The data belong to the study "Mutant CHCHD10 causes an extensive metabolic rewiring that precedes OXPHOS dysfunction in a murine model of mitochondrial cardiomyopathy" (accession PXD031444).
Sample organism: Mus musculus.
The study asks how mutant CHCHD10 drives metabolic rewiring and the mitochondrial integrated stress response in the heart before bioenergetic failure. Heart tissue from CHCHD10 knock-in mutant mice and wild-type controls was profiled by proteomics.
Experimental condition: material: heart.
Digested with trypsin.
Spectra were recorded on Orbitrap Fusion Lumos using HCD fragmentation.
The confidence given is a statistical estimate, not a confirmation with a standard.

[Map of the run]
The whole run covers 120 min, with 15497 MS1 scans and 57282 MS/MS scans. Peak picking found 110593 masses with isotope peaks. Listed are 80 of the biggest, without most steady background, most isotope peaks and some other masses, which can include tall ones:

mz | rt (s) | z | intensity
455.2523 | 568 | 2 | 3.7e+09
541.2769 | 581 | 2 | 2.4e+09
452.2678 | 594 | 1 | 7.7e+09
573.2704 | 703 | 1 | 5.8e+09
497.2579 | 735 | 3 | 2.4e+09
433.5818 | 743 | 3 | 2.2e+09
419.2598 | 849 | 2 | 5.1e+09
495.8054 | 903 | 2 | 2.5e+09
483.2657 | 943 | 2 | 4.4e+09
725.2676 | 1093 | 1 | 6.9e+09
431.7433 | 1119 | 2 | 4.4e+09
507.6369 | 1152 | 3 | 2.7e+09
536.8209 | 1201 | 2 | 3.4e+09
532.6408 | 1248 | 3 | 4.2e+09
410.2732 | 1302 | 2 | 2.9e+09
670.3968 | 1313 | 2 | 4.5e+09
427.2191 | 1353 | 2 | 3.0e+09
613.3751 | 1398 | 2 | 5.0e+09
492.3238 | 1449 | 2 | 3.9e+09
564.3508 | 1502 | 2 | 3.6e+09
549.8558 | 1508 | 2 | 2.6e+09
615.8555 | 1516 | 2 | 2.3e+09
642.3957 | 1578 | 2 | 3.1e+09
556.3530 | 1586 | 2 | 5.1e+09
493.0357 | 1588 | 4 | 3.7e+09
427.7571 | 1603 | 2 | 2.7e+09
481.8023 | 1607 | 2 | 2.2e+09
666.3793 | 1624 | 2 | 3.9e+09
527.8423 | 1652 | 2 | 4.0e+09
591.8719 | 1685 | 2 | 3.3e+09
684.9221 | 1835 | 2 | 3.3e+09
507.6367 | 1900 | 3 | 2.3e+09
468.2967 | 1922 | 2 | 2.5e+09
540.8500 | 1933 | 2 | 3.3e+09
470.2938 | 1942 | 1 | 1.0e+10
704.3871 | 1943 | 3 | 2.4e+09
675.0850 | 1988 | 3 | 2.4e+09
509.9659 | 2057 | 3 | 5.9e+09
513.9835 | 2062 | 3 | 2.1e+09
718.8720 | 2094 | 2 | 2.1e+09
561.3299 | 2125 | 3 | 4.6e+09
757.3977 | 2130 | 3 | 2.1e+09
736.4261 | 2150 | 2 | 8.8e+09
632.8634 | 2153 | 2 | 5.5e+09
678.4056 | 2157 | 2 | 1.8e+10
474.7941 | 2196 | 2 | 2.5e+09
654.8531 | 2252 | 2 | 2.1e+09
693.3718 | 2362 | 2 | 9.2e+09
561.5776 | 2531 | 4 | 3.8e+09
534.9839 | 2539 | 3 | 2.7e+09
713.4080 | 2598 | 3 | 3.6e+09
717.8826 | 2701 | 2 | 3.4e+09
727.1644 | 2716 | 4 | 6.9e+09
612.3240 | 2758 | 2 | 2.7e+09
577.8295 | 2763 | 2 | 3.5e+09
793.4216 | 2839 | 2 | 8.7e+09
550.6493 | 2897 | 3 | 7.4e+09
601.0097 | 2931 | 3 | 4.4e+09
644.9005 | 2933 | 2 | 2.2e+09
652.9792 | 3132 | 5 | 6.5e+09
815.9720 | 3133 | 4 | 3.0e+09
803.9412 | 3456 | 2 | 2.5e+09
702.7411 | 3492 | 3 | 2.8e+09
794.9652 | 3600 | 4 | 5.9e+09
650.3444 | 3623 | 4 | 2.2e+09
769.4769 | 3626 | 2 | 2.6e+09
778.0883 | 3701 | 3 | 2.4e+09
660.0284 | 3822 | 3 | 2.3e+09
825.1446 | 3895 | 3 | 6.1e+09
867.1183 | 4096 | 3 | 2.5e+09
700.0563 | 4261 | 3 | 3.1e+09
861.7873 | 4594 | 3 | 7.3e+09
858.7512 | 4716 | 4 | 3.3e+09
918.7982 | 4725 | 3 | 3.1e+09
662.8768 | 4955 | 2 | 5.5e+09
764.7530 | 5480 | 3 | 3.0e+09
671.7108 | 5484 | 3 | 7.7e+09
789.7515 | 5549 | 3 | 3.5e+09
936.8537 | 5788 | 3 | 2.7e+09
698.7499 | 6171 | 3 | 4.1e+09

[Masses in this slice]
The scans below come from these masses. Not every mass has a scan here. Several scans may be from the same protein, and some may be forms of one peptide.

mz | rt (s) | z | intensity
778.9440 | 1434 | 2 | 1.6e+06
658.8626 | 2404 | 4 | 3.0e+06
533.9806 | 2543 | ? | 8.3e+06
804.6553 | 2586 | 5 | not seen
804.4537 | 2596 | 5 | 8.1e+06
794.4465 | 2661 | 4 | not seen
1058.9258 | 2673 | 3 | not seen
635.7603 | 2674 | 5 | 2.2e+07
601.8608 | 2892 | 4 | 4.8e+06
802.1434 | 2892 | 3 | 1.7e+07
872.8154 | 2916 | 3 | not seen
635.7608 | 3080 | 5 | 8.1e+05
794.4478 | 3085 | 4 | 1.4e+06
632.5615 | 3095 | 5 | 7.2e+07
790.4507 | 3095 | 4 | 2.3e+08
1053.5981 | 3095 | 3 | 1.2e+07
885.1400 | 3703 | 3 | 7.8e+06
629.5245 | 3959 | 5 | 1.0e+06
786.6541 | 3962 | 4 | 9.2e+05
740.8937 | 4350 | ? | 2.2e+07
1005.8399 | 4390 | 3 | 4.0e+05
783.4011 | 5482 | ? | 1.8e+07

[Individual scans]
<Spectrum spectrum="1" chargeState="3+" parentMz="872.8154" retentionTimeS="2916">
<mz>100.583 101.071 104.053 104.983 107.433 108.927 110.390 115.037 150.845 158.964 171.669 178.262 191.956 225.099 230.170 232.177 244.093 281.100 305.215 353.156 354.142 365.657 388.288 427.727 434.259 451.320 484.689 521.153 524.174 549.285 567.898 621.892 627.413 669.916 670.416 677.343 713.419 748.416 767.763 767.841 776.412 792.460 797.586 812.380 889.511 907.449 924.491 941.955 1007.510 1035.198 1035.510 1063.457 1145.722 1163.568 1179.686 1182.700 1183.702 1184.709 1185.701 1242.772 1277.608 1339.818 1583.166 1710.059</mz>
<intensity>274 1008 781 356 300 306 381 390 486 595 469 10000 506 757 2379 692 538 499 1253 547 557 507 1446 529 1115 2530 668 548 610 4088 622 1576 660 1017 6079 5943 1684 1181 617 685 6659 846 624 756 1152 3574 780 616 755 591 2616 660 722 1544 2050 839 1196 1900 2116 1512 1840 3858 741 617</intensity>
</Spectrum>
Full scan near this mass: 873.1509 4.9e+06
Peaks accounted for:
immonium Q: 101.071
immonium M: 104.053
internal DQ: 244.093
intact tag: 305.215
b1: 434.259
y1: 451.320
b2: 549.285
y5^2: 621.892
internal PPK[TMTpro]: 627.413
y6^2: 670.416
b3: 677.343
y3: 713.419
a4: 748.416
b4: 776.412
internal PK[TMTpro]FD: 792.460
internal PPK[TMTpro]FD: 889.511
b5: 907.449
a6: 1007.510
b6: 1035.510
y4: 1145.722
b7: 1163.568
y5: 1242.772
b8: 1277.608
y6: 1339.818
Peptide candidates:
#1 [TMTpro]-EDQVMQQNPPK[TMTpro]FDK[TMTpro], 99%
Source protein: Myosin-6 (Myh6, Q02566) (or a close relative)

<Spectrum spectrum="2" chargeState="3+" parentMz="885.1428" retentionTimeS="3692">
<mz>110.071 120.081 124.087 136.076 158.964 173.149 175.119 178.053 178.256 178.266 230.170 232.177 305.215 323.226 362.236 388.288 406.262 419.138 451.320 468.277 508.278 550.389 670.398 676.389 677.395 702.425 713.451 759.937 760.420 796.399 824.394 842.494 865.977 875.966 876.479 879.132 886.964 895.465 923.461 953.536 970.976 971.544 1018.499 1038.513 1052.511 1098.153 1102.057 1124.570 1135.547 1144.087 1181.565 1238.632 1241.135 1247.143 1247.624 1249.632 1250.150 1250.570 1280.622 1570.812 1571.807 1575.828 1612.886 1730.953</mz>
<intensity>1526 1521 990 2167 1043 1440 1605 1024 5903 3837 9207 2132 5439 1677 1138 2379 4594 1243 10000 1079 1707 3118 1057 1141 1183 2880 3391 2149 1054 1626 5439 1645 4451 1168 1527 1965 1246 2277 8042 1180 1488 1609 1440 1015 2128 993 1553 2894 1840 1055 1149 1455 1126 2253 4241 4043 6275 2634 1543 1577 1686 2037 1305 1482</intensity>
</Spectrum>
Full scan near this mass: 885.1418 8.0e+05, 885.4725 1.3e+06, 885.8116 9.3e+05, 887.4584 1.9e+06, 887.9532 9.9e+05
Peaks accounted for:
immonium F: 120.081
immonium Y: 136.076
intact tag: 305.215
b1: 406.262
internal E[Dehydrated]C[Carbamidomethyl]F: 419.138
y1: 451.320
y2: 550.389
y6^2: 702.425
y3: 713.451
y7^2: 759.937
internal PDDK[TMTpro]: 760.420
a4: 796.399
b4: 824.394
y4: 842.494
y9^2: 865.977
parent-18^3: 879.132
a5: 895.465
b5: 923.461
y5-18: 953.536
b11^2: 970.976
y5: 971.544
internal PDDK[TMTpro]EE: 1018.499
b12^2: 1052.511
b13^2: 1102.057
y13^2: 1124.570
b7: 1135.547
b8: 1250.570
y9: 1730.953
Peptide candidates:
#1 [TMTpro]-TE[Dehydrated]C[Carbamidomethyl]FVPDDK[TMTpro]EEYVK[TMTpro], 85%
#2 another sequence or form, 15%
Source protein: Myosin-6 (Myh6, Q02566)

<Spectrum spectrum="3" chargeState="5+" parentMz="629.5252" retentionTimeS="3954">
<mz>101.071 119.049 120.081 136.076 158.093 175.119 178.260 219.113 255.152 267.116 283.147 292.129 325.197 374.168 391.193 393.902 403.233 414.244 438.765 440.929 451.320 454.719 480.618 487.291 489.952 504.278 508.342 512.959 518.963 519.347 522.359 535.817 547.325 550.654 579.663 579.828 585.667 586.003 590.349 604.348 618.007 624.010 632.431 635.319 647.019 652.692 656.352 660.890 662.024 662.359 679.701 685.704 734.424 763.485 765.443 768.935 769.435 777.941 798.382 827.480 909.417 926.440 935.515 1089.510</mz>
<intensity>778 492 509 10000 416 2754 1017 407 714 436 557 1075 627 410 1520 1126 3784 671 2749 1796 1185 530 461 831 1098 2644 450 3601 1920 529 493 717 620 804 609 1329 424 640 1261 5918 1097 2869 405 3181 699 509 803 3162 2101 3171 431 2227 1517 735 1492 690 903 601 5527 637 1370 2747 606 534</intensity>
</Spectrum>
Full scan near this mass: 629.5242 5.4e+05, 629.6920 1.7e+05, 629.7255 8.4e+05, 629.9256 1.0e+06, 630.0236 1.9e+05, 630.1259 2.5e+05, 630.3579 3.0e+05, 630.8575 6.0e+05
Peaks accounted for:
immonium Q: 101.071
immonium F: 120.081
immonium Y: 136.076
y1-17: 158.093
y1: 175.119
internal YQ: 292.129
b6^3: 325.197
y3-17: 374.168
y3: 391.193
b8^3: 403.233
b5^2: 438.765
b9^3: 440.929
y7-18^2: 454.719
b6^2: 487.291
b10^3: 489.952
y4: 504.278
b11^3: 518.963
b7^2: 535.817
b13^3: 585.667
b13^3 isotope: 586.003
b8^2: 604.348
b14^3: 624.010
y5: 635.319
b9^2: 660.890
b15^3: 662.024
b15^3 isotope: 662.359
b16^3: 685.704
b10^2: 734.424
b11-18^2: 768.935
b11-18^2 isotope: 769.435
b11^2: 777.941
y6: 798.382
y7-17: 909.417
y7: 926.440
b14^2: 935.515
y8: 1089.510
Peptide candidates:
#1 [TMTpro]-KRSEAPPHIFSISDNAYQYMLTDR, 95%
Source protein: Myosin-6 (Myh6, Q02566) (or a close relative)

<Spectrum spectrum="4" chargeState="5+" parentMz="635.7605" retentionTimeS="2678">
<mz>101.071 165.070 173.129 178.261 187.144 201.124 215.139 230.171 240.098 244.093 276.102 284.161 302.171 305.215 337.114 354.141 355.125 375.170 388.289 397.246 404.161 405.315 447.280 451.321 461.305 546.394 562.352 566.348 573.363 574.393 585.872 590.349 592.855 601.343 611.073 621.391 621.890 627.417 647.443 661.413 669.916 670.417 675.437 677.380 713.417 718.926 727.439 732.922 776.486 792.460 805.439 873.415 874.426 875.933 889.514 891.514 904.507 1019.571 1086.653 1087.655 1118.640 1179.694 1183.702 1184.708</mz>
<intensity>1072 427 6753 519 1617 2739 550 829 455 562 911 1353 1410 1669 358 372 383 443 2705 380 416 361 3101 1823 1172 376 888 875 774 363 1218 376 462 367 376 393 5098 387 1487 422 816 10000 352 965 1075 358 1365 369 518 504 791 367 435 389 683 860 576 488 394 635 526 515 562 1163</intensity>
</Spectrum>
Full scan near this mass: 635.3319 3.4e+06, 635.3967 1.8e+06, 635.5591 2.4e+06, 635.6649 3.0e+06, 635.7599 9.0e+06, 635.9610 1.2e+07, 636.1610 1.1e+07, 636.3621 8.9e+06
Against scan 1, the neutral mass is about 558.34 Da heavier. The peaks in common include scan 1's y1, y3, y5^2 and y6^2.
Peaks accounted for:
immonium Q: 101.071
a2: 173.129
internal TI-28: 187.144
b2: 201.124
internal TI: 215.139
internal DQ: 244.093
internal M[Oxidation]Q: 276.102
b3-18: 284.161
b3: 302.171
intact tag: 305.215
internal QVM[Oxidation]: 375.170
b4-18: 397.246
internal M[Oxidation]QQ: 404.161
y6^3: 447.280
y1: 451.321
internal IK[TMTpro]: 546.394
internal K[TMTpro]E: 562.352
y2: 566.348
y4^2: 573.363
b8-18^2: 601.343
y5^2: 621.890
internal PPK[TMTpro]: 627.417
internal TIK[TMTpro]: 647.443
y6-18^2: 661.413
y6^2: 670.417
internal IK[TMTpro]E: 675.437
internal K[TMTpro]ED: 677.380
y3: 713.417
y7-17^2: 718.926
y7^2: 727.439
internal TIK[TMTpro]E: 776.486
internal PK[TMTpro]FD: 792.460
internal K[TMTpro]EDQ: 805.439
internal PPK[TMTpro]FD: 889.514
Peptide candidates:
#1 TVTIK[TMTpro]EDQVM[Oxidation]QQNPPK[TMTpro]FDK[TMTpro], 99%
Source protein: Myosin-6 (Myh6, Q02566)

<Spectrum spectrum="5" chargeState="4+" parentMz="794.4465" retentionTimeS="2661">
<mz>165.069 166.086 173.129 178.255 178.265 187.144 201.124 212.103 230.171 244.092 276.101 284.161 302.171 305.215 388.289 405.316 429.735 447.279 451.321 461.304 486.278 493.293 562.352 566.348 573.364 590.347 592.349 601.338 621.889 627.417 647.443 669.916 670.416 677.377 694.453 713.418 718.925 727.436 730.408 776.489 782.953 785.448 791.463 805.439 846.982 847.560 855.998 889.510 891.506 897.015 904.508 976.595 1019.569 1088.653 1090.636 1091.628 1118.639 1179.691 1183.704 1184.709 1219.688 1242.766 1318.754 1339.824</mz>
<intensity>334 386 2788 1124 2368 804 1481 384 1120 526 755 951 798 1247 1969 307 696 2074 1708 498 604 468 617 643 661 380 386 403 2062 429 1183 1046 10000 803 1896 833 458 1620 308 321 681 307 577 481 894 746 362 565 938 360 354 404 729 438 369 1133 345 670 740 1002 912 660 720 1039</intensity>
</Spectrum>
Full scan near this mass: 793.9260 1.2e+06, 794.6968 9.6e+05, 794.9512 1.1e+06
Same neutral mass as scan 4, at another charge and at about the same time. Shared peaks include scan 4's y1, y2, y3, y4^2, y5^2, y6^2, y6^3 and y7^2.
Peaks accounted for:
a2: 173.129
b2: 201.124
internal NP: 212.103
internal DQ: 244.092
internal M[Oxidation]Q: 276.101
b3-18: 284.161
b3: 302.171
intact tag: 305.215
y6^3: 447.279
y1: 451.321
internal K[TMTpro]E: 562.352
y2: 566.348
y4^2: 573.364
b8-18^2: 601.338
y5^2: 621.889
internal PPK[TMTpro]: 627.417
internal TIK[TMTpro]: 647.443
y6^2: 670.416
internal K[TMTpro]ED: 677.377
y3: 713.418
y7-17^2: 718.925
y7^2: 727.436
internal TIK[TMTpro]E: 776.489
y8-17^2: 782.953
y8^2: 791.463
internal K[TMTpro]EDQ: 805.439
y9-17^2: 846.982
b5: 847.560
internal PPK[TMTpro]FD: 889.510
b6: 976.595
b7: 1091.628
b8: 1219.688
y5: 1242.766
b9: 1318.754
y6: 1339.824
Peptide candidates:
#1 TVTIK[TMTpro]EDQVM[Oxidation]QQNPPK[TMTpro]FDK[TMTpro], 99%
Source protein: Myosin-6 (Myh6, Q02566)

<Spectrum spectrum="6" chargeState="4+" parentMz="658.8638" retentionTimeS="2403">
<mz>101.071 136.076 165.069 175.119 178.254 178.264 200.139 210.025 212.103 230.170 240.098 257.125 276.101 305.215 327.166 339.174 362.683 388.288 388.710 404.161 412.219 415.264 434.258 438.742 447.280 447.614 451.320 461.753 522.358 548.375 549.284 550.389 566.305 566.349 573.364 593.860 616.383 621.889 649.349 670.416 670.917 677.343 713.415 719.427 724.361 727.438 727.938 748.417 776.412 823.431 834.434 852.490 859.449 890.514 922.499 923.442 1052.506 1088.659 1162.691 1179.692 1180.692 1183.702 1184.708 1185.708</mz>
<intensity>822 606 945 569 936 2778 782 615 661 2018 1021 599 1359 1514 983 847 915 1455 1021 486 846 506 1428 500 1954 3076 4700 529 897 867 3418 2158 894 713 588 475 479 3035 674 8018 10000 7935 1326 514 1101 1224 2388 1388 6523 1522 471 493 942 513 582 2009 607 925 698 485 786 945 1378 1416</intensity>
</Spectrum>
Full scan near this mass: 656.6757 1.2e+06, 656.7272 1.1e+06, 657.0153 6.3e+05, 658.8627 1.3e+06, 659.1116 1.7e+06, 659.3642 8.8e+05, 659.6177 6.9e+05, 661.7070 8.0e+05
Against scan 1, this peptide measures about 16.00 Da heavier. Shared peaks include that scan's b1, b2, b3, b4, y1, y3, y5^2 and y6^2. Shifted by that mass: that scan's b5 to 923.442.
Peaks accounted for:
immonium Q: 101.071
internal NP: 212.103
internal QQ: 257.125
internal M[Oxidation]Q: 276.101
intact tag: 305.215
internal M[Oxidation]QQ: 404.161
b1: 434.258
y6^3: 447.280
y6^3 isotope: 447.614
y1: 451.320
b2: 549.284
y2: 566.349
y4^2: 573.364
y5^2: 621.889
a3: 649.349
y6^2: 670.416
y6^2 isotope: 670.917
b3: 677.343
y3: 713.415
y7^2: 727.438
a4: 748.417
b4: 776.412
b5-64: 859.449
b5: 923.442
Peptide candidates:
#1 [TMTpro]-EDQVM[Oxidation]QQNPPK[TMTpro]FDK[TMTpro], 99%
Source protein: Myosin-6 (Myh6, Q02566) (or a close relative)

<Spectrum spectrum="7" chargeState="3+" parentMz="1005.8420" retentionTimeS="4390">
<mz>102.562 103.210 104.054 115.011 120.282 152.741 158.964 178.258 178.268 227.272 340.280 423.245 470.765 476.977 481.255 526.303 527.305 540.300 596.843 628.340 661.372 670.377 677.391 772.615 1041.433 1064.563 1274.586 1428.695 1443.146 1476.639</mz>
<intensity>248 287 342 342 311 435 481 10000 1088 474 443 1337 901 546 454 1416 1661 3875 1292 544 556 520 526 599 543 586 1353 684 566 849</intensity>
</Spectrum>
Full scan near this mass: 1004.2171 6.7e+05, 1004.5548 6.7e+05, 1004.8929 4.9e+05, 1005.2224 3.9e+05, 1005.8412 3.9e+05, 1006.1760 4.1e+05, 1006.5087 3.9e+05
Against scan 3, this peptide measures about 128.09 Da lighter. Moved by the same mass, divided by the ion's charge: that scan's b6^2 to 423.245 (b5^2 here), b8^2 to 540.300 (b7^2 here), b9^2 to 596.843 (b8^2 here), b10^2 to 670.377 (b9^2 here).
Peaks accounted for:
immonium M: 104.054
b5^2: 423.245
b7^2: 540.300
b8^2: 596.843
b9-18^2: 661.372
b9^2: 670.377
b3: 677.391
y10: 1274.586
y12: 1476.639
Peptide candidates:
#1 [TMTpro]-RSEAPPHIFSISDNAYQYMLTDR, 90%
Source protein: Myosin-6 (Myh6, Q02566) (or a close relative)

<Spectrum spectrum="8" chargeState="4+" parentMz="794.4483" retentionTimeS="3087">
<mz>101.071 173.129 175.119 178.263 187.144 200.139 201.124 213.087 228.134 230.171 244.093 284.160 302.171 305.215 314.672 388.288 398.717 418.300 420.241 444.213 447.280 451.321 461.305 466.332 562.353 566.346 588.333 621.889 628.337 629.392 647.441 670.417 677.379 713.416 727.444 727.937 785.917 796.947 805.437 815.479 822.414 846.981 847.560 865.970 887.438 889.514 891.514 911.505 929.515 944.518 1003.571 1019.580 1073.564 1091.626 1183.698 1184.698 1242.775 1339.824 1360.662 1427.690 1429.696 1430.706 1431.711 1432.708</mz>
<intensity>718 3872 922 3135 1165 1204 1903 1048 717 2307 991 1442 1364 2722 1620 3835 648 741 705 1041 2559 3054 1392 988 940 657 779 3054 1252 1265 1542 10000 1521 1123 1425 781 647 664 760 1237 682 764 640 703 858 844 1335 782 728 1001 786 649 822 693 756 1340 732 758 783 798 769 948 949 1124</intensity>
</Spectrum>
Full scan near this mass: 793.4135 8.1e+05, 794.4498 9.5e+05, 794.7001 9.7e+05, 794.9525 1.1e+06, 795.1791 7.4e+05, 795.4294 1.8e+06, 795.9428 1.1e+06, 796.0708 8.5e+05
Same neutral mass as scan 4, in a different charge state, but 7 min later. Shared peaks include scan 4's b3, y1, y2, y3, y5^2, y6^2, y6^3 and y7^2.
Peaks accounted for:
immonium Q: 101.071
a2: 173.129
b2: 201.124
b3-18: 284.160
b3: 302.171
intact tag: 305.215
y6^3: 447.280
y1: 451.321
y2: 566.346
y5^2: 621.889
internal TIK[TMTpro]: 647.441
y6^2: 670.417
internal K[TMTpro]ED: 677.379
y3: 713.416
y7^2: 727.444
internal K[TMTpro]EDQ: 805.437
y9-17^2: 846.981
b5: 847.560
internal PPK[TMTpro]FD: 889.514
b7: 1091.626
y5: 1242.775
y6: 1339.824
Peptide candidates:
#1 TVTIK[TMTpro]EDQVM[Oxidation]QQNPPK[TMTpro]FDK[TMTpro], 99%
Source protein: Myosin-6 (Myh6, Q02566)

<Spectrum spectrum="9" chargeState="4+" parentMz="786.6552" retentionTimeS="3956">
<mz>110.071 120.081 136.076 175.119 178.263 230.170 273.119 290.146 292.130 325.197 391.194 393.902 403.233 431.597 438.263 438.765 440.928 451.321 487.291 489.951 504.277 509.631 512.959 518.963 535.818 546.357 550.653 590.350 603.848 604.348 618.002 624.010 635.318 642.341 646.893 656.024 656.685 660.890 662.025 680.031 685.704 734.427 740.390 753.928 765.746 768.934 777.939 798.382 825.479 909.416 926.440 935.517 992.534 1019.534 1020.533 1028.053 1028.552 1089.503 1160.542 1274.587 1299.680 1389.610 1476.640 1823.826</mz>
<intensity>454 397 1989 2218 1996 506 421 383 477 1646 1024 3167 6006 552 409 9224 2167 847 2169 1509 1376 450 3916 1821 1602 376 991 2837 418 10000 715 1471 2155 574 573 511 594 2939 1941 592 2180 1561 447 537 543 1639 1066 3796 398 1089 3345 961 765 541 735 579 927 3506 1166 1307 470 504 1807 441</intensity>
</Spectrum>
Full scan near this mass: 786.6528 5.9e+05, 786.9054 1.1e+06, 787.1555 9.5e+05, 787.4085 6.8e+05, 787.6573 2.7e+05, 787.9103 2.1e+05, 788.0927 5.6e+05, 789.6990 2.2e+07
Same neutral mass as scan 3, at another charge and at about the same time. Shared peaks include scan 3's b16^3, y1, y3, y4, y5, y6, y7 and y8.
Peaks accounted for:
immonium H: 110.071
immonium F: 120.081
immonium Y: 136.076
y1: 175.119
y2-17: 273.119
y2: 290.146
internal YQ: 292.130
b6^3: 325.197
y3: 391.194
b8^3: 403.233
b5^2: 438.765
b9^3: 440.928
b6^2: 487.291
b10^3: 489.951
y4: 504.277
b11^3: 518.963
b7^2: 535.818
b8^2: 604.348
b14^3: 624.010
y5: 635.318
b9^2: 660.890
b15^3: 662.025
b16^3: 685.704
b10^2: 734.427
b11-18^2: 768.934
b11^2: 777.939
y6: 798.382
b12-18^2: 825.479
y7-17: 909.416
y7: 926.440
b14^2: 935.517
b15^2: 992.534
b16-17^2: 1019.534
b16^2: 1028.053
b16^2 isotope: 1028.552
y8: 1089.503
y9: 1160.542
y10: 1274.587
y11: 1389.610
y12: 1476.640
y15: 1823.826
Peptide candidates:
#1 [TMTpro]-KRSEAPPHIFSISDNAYQYMLTDR, 90%
#2 K[TMTpro]RSEAPPHIFSISDNAYQYMLTDR, 5%
Positional isomers that this scan does not fully resolve.
Source protein: Myosin-6 (Myh6, Q02566) (or a close relative)

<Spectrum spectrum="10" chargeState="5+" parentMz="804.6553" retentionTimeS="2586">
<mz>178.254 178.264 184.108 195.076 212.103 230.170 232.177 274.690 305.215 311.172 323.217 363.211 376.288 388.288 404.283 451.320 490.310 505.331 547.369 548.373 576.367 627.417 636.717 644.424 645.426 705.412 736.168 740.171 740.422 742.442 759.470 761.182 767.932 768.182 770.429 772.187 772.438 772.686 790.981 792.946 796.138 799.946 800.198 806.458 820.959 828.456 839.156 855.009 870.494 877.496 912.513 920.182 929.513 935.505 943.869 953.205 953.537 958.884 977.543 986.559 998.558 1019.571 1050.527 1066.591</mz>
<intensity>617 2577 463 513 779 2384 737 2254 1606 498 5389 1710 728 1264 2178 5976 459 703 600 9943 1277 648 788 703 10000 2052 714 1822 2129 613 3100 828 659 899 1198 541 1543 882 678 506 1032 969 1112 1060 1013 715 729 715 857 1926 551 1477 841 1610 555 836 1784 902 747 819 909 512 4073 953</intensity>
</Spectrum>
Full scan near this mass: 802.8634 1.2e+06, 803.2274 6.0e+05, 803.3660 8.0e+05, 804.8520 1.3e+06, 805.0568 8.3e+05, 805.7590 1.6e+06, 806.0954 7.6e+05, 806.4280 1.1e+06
Peaks accounted for:
internal NP-28: 184.108
internal NP: 212.103
y2^2: 274.690
intact tag: 305.215
y3^2: 323.217
a1: 376.288
b1: 404.283
y1: 451.320
b2: 505.331
y2: 548.373
b3: 576.367
y3-18: 627.417
y3: 645.426
b4: 705.412
y4-17: 742.442
y4: 759.470
b9^2: 770.429
b14^3: 796.138
b5: 806.458
b10^2: 820.959
b15^3: 839.156
b11^2: 870.494
b16^3: 877.496
b17^3: 920.182
b6: 935.505
b18^3: 953.205
b18^3 isotope: 953.537
y6-17: 998.558
b7: 1050.527
Peptide candidates:
#1 [TMTpro]-VTAETEN[Deamidated]GK[TMTpro]TVTIK[TMTpro]EDQVM[Oxidation]QQNPPK[TMTpro], 85%
#2 another sequence or form, 15%
Source protein: Myosin-6 (Myh6, Q02566)

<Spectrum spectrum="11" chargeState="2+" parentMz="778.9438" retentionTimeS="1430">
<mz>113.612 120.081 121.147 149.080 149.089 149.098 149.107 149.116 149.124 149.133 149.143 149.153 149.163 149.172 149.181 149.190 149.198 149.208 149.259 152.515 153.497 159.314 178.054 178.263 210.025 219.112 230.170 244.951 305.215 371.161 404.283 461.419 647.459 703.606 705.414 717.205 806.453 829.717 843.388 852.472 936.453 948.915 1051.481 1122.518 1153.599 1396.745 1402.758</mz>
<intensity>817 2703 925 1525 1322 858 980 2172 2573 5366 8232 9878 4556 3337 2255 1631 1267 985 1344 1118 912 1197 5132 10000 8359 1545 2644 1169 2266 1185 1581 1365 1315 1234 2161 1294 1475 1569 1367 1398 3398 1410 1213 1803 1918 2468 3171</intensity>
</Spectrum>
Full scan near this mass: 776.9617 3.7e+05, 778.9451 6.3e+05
Relative to scan 10, this peptide measures about 2462.37 Da lighter. The peaks in common include that scan's b1, b4 and b5.
Peaks accounted for:
intact tag: 305.215
b1: 404.283
b4: 705.414
b5: 806.453
y5: 852.472
y8: 1153.599
Peptide candidates:
#1 [TMTpro]-VTAETENGK[TMTpro], 90%
Source protein: Myosin-6 (Myh6, Q02566) (or a close relative)

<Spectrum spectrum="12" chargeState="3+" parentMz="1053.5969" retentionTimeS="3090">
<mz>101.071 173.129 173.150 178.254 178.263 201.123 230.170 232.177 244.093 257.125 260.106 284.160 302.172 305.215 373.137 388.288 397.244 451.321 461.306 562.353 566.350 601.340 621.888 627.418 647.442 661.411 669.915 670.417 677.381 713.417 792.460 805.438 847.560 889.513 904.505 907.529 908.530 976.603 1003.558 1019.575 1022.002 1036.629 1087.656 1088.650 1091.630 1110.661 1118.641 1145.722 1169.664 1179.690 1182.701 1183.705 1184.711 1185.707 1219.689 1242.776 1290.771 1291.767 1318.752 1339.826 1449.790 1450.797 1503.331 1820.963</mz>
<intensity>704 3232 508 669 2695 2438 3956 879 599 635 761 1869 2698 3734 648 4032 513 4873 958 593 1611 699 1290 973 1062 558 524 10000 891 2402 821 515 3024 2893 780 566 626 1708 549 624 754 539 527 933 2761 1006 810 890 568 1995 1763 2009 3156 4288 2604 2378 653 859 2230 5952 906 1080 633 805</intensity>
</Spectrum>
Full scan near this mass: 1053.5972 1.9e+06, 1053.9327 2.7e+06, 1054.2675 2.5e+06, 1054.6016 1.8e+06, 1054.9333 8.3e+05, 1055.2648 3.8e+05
Relative to scan 5, this peptide measures about 15.99 Da lighter. Shared peaks include that scan's b9, y1, y2, y3, y5, y5^2, y6 and y6^2.
Peaks accounted for:
immonium Q: 101.071
a2: 173.129
b2: 201.123
internal DQ: 244.093
internal QQ: 257.125
internal MQ: 260.106
b3-18: 284.160
b3: 302.172
intact tag: 305.215
internal EDQ: 373.137
b4-18: 397.244
y1: 451.321
internal K[TMTpro]E: 562.353
y2: 566.350
b8-18^2: 601.340
y5^2: 621.888
internal PPK[TMTpro]: 627.418
internal TIK[TMTpro]: 647.442
y6-18^2: 661.411
y6^2: 670.417
internal K[TMTpro]ED: 677.381
y3: 713.417
internal PK[TMTpro]FD: 792.460
internal K[TMTpro]EDQ: 805.438
b5: 847.560
internal PPK[TMTpro]FD: 889.513
b6: 976.603
b7: 1091.630
y4: 1145.722
b8: 1219.689
y5: 1242.776
a9: 1290.771
a9 isotope: 1291.767
b9: 1318.752
y6: 1339.826
b10: 1449.790
b10 isotope: 1450.797
Peptide candidates:
#1 TVTIK[TMTpro]EDQVMQQNPPK[TMTpro]FDK[TMTpro], 99%
Source protein: Myosin-6 (Myh6, Q02566)

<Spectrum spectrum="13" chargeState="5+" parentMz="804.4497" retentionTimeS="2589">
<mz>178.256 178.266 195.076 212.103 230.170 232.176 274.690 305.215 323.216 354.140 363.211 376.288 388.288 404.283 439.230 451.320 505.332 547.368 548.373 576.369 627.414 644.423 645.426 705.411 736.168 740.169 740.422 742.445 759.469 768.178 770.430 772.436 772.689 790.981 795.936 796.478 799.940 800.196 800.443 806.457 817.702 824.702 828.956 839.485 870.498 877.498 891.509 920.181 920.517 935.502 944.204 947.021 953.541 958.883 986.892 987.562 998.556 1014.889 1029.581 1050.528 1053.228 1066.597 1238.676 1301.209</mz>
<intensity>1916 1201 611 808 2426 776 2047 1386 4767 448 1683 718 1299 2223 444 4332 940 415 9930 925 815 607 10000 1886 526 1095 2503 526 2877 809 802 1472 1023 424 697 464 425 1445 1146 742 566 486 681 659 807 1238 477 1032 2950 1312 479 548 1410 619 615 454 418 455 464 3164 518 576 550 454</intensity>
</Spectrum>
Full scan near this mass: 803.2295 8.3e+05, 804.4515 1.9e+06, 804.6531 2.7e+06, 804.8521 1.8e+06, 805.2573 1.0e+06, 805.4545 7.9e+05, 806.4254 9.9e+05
Against scan 10, this peptide measures about 1.03 Da lighter. Shared peaks include that scan's b5, b6, y1, y2, y2^2, y3, y3^2 and y4.
Peaks accounted for:
internal NP: 212.103
y2^2: 274.690
intact tag: 305.215
y3^2: 323.216
a1: 376.288
b1: 404.283
y1: 451.320
b2: 505.332
y2: 548.373
b3: 576.369
y3-18: 627.414
y3: 645.426
b4: 705.411
y4-17: 742.445
y4: 759.469
b5: 806.457
y5-17: 870.498
b12^2: 920.517
b6: 935.502
y6-17: 998.556
Peptide candidates:
#1 [TMTpro]-VTAETENGK[TMTpro]TVTIK[TMTpro]EDQVM[Oxidation]QQNPPK[TMTpro], 90%
Source protein: Myosin-6 (Myh6, Q02566)

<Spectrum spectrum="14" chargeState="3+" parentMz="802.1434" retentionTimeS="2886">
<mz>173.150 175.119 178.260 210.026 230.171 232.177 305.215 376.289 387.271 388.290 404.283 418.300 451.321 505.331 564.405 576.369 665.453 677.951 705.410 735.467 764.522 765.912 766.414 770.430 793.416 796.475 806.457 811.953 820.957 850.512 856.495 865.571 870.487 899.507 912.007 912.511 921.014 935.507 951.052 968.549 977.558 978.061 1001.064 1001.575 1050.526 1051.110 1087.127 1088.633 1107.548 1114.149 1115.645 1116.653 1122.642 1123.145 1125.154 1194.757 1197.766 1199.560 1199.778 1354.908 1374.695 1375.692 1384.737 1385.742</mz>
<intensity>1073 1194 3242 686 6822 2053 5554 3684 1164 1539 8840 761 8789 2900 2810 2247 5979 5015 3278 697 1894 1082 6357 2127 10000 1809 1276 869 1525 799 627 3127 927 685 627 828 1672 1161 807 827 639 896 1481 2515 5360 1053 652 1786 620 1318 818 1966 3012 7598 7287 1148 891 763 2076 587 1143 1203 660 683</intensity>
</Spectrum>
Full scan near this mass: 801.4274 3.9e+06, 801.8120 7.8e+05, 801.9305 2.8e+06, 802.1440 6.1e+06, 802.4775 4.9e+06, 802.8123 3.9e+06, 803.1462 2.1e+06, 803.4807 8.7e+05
Relative to scan 11, this peptide measures about 847.54 Da heavier. Shared peaks include scan 11's b1, b4 and b5.
Peaks accounted for:
intact tag: 305.215
a1: 376.289
b1: 404.283
y1: 451.321
b2: 505.331
y2: 564.405
b3: 576.369
y3: 665.453
y7^2: 677.951
b4: 705.410
y8^2: 735.467
y4: 764.522
b9^2: 770.430
parent-17^3: 796.475
b5: 806.457
b10-18^2: 811.953
b10^2: 820.957
y10^2: 850.512
y5: 865.571
b11^2: 870.487
b12-18^2: 912.007
b12-17^2: 912.511
b12^2: 921.014
b6: 935.507
b13-18^2: 968.549
b13^2: 977.558
b13^2 isotope: 978.061
y13^2: 1001.064
b7: 1050.526
b8: 1107.548
y7: 1354.908
Peptide candidates:
#1 [TMTpro]-VTAETEN[Deamidated]GK[TMTpro]TVTIK[TMTpro], 99%
Source protein: Myosin-6 (Myh6, Q02566)

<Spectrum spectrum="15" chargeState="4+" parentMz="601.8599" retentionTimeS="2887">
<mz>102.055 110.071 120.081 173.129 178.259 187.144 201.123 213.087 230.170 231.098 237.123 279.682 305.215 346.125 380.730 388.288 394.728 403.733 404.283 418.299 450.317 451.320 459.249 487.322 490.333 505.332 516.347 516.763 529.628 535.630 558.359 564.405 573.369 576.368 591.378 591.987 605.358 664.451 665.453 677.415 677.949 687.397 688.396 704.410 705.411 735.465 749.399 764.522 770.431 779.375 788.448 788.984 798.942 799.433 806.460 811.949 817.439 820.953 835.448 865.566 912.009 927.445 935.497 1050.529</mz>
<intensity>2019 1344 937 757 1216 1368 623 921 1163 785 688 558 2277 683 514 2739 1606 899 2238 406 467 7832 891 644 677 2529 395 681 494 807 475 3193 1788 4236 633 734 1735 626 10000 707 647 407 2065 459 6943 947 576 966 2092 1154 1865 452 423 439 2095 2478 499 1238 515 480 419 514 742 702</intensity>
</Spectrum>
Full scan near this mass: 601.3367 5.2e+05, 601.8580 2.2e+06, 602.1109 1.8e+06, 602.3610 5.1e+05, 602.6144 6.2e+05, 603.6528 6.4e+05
The same neutral mass as scan 14, in a different charge state and at about the same time. The peaks in common include that scan's b10^2, y1, y2, y3, y4, y5, y7^2 and y8^2.
Peaks accounted for:
immonium E: 102.055
internal TV-28: 173.129
internal TV: 201.123
internal ET-18: 213.087
internal ET: 231.098
intact tag: 305.215
internal TEN[Deamidated]: 346.125
b1: 404.283
y1: 451.320
b2-18: 487.322
internal GK[TMTpro]: 490.333
b2: 505.332
b3-18: 558.359
y2: 564.405
internal GK[TMTpro]T-18: 573.369
b3: 576.368
internal GK[TMTpro]T: 591.378
internal N[Deamidated]GK[TMTpro]: 605.358
y3: 665.453
a4: 677.415
y7^2: 677.949
b4-18: 687.397
b4: 705.411
y8^2: 735.465
y4: 764.522
b9^2: 770.431
b5-18: 788.448
b5: 806.460
b10-18^2: 811.949
b10^2: 820.953
y5: 865.566
b12-18^2: 912.009
b6: 935.497
b7: 1050.529
Peptide candidates:
#1 [TMTpro]-VTAETEN[Deamidated]GK[TMTpro]TVTIK[TMTpro], 99%
Source protein: Myosin-6 (Myh6, Q02566)

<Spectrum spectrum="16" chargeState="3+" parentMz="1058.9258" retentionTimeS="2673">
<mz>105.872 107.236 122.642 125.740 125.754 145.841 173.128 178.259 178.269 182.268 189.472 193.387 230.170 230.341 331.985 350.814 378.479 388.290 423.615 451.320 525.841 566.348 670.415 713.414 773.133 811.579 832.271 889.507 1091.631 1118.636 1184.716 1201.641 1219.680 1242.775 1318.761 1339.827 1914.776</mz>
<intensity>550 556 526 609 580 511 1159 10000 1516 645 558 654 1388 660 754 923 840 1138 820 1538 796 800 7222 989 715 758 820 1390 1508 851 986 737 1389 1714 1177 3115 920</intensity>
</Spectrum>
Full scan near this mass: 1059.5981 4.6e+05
Same neutral mass as scan 5, in a different charge state and at about the same time. Recurring here: that scan's b8, b9, y1, y2, y3, y5, y6 and y6^2.
Peaks accounted for:
a2: 173.128
y1: 451.320
y2: 566.348
y6^2: 670.415
y3: 713.414
internal PPK[TMTpro]FD: 889.507
b7: 1091.631
b8: 1219.680
y5: 1242.775
b9: 1318.761
y6: 1339.827
Peptide candidates:
#1 TVTIK[TMTpro]EDQVM[Oxidation]QQNPPK[TMTpro]FDK[TMTpro], 90%
Source protein: Myosin-6 (Myh6, Q02566)

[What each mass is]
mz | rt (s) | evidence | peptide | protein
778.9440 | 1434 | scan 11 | [TMTpro]-VTAETENGK[TMTpro] | Myh6 (or a close relative)
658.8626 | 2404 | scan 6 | [TMTpro]-EDQVM[Oxidation]QQNPPK[TMTpro]FDK[TMTpro] | Myh6 (or a close relative)
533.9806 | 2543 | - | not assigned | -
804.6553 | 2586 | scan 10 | [TMTpro]-VTAETEN[Deamidated]GK[TMTpro]TVTIK[TMTpro]EDQVM[Oxidation]QQNPPK[TMTpro] | Myh6
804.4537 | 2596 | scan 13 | [TMTpro]-VTAETENGK[TMTpro]TVTIK[TMTpro]EDQVM[Oxidation]QQNPPK[TMTpro] | Myh6
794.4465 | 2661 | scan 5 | TVTIK[TMTpro]EDQVM[Oxidation]QQNPPK[TMTpro]FDK[TMTpro] | Myh6
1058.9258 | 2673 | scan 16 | TVTIK[TMTpro]EDQVM[Oxidation]QQNPPK[TMTpro]FDK[TMTpro] | Myh6
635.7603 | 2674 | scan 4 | TVTIK[TMTpro]EDQVM[Oxidation]QQNPPK[TMTpro]FDK[TMTpro] | Myh6
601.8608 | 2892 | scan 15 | [TMTpro]-VTAETEN[Deamidated]GK[TMTpro]TVTIK[TMTpro] | Myh6
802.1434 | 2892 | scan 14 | [TMTpro]-VTAETEN[Deamidated]GK[TMTpro]TVTIK[TMTpro] | Myh6
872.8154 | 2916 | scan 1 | [TMTpro]-EDQVMQQNPPK[TMTpro]FDK[TMTpro] | Myh6 (or a close relative)
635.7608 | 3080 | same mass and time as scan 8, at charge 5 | TVTIK[TMTpro]EDQVM[Oxidation]QQNPPK[TMTpro]FDK[TMTpro] | Myh6
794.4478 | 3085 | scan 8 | TVTIK[TMTpro]EDQVM[Oxidation]QQNPPK[TMTpro]FDK[TMTpro] | Myh6
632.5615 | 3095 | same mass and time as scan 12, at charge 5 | TVTIK[TMTpro]EDQVMQQNPPK[TMTpro]FDK[TMTpro] | Myh6
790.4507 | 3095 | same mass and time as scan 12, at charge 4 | TVTIK[TMTpro]EDQVMQQNPPK[TMTpro]FDK[TMTpro] | Myh6
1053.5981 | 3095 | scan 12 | TVTIK[TMTpro]EDQVMQQNPPK[TMTpro]FDK[TMTpro] | Myh6
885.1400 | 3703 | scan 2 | [TMTpro]-TE[Dehydrated]C[Carbamidomethyl]FVPDDK[TMTpro]EEYVK[TMTpro] | Myh6
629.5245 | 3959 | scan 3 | [TMTpro]-KRSEAPPHIFSISDNAYQYMLTDR | Myh6 (or a close relative)
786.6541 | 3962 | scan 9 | [TMTpro]-KRSEAPPHIFSISDNAYQYMLTDR (site uncertain) | Myh6 (or a close relative)
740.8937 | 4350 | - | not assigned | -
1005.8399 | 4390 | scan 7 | [TMTpro]-RSEAPPHIFSISDNAYQYMLTDR | Myh6 (or a close relative)
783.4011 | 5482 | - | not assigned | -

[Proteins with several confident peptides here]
- Scans 1, 2, 3, 4, 5, 6, 7, 8, 9, 10, 11, 12, 13, 14, 15 and 16: 8 peptides of Myosin-6 (Myh6, Q02566). These scans cover residues 35-48, 59-86 and 146-169 of its 1938 residues. 4 of the peptides could also come from a close relative.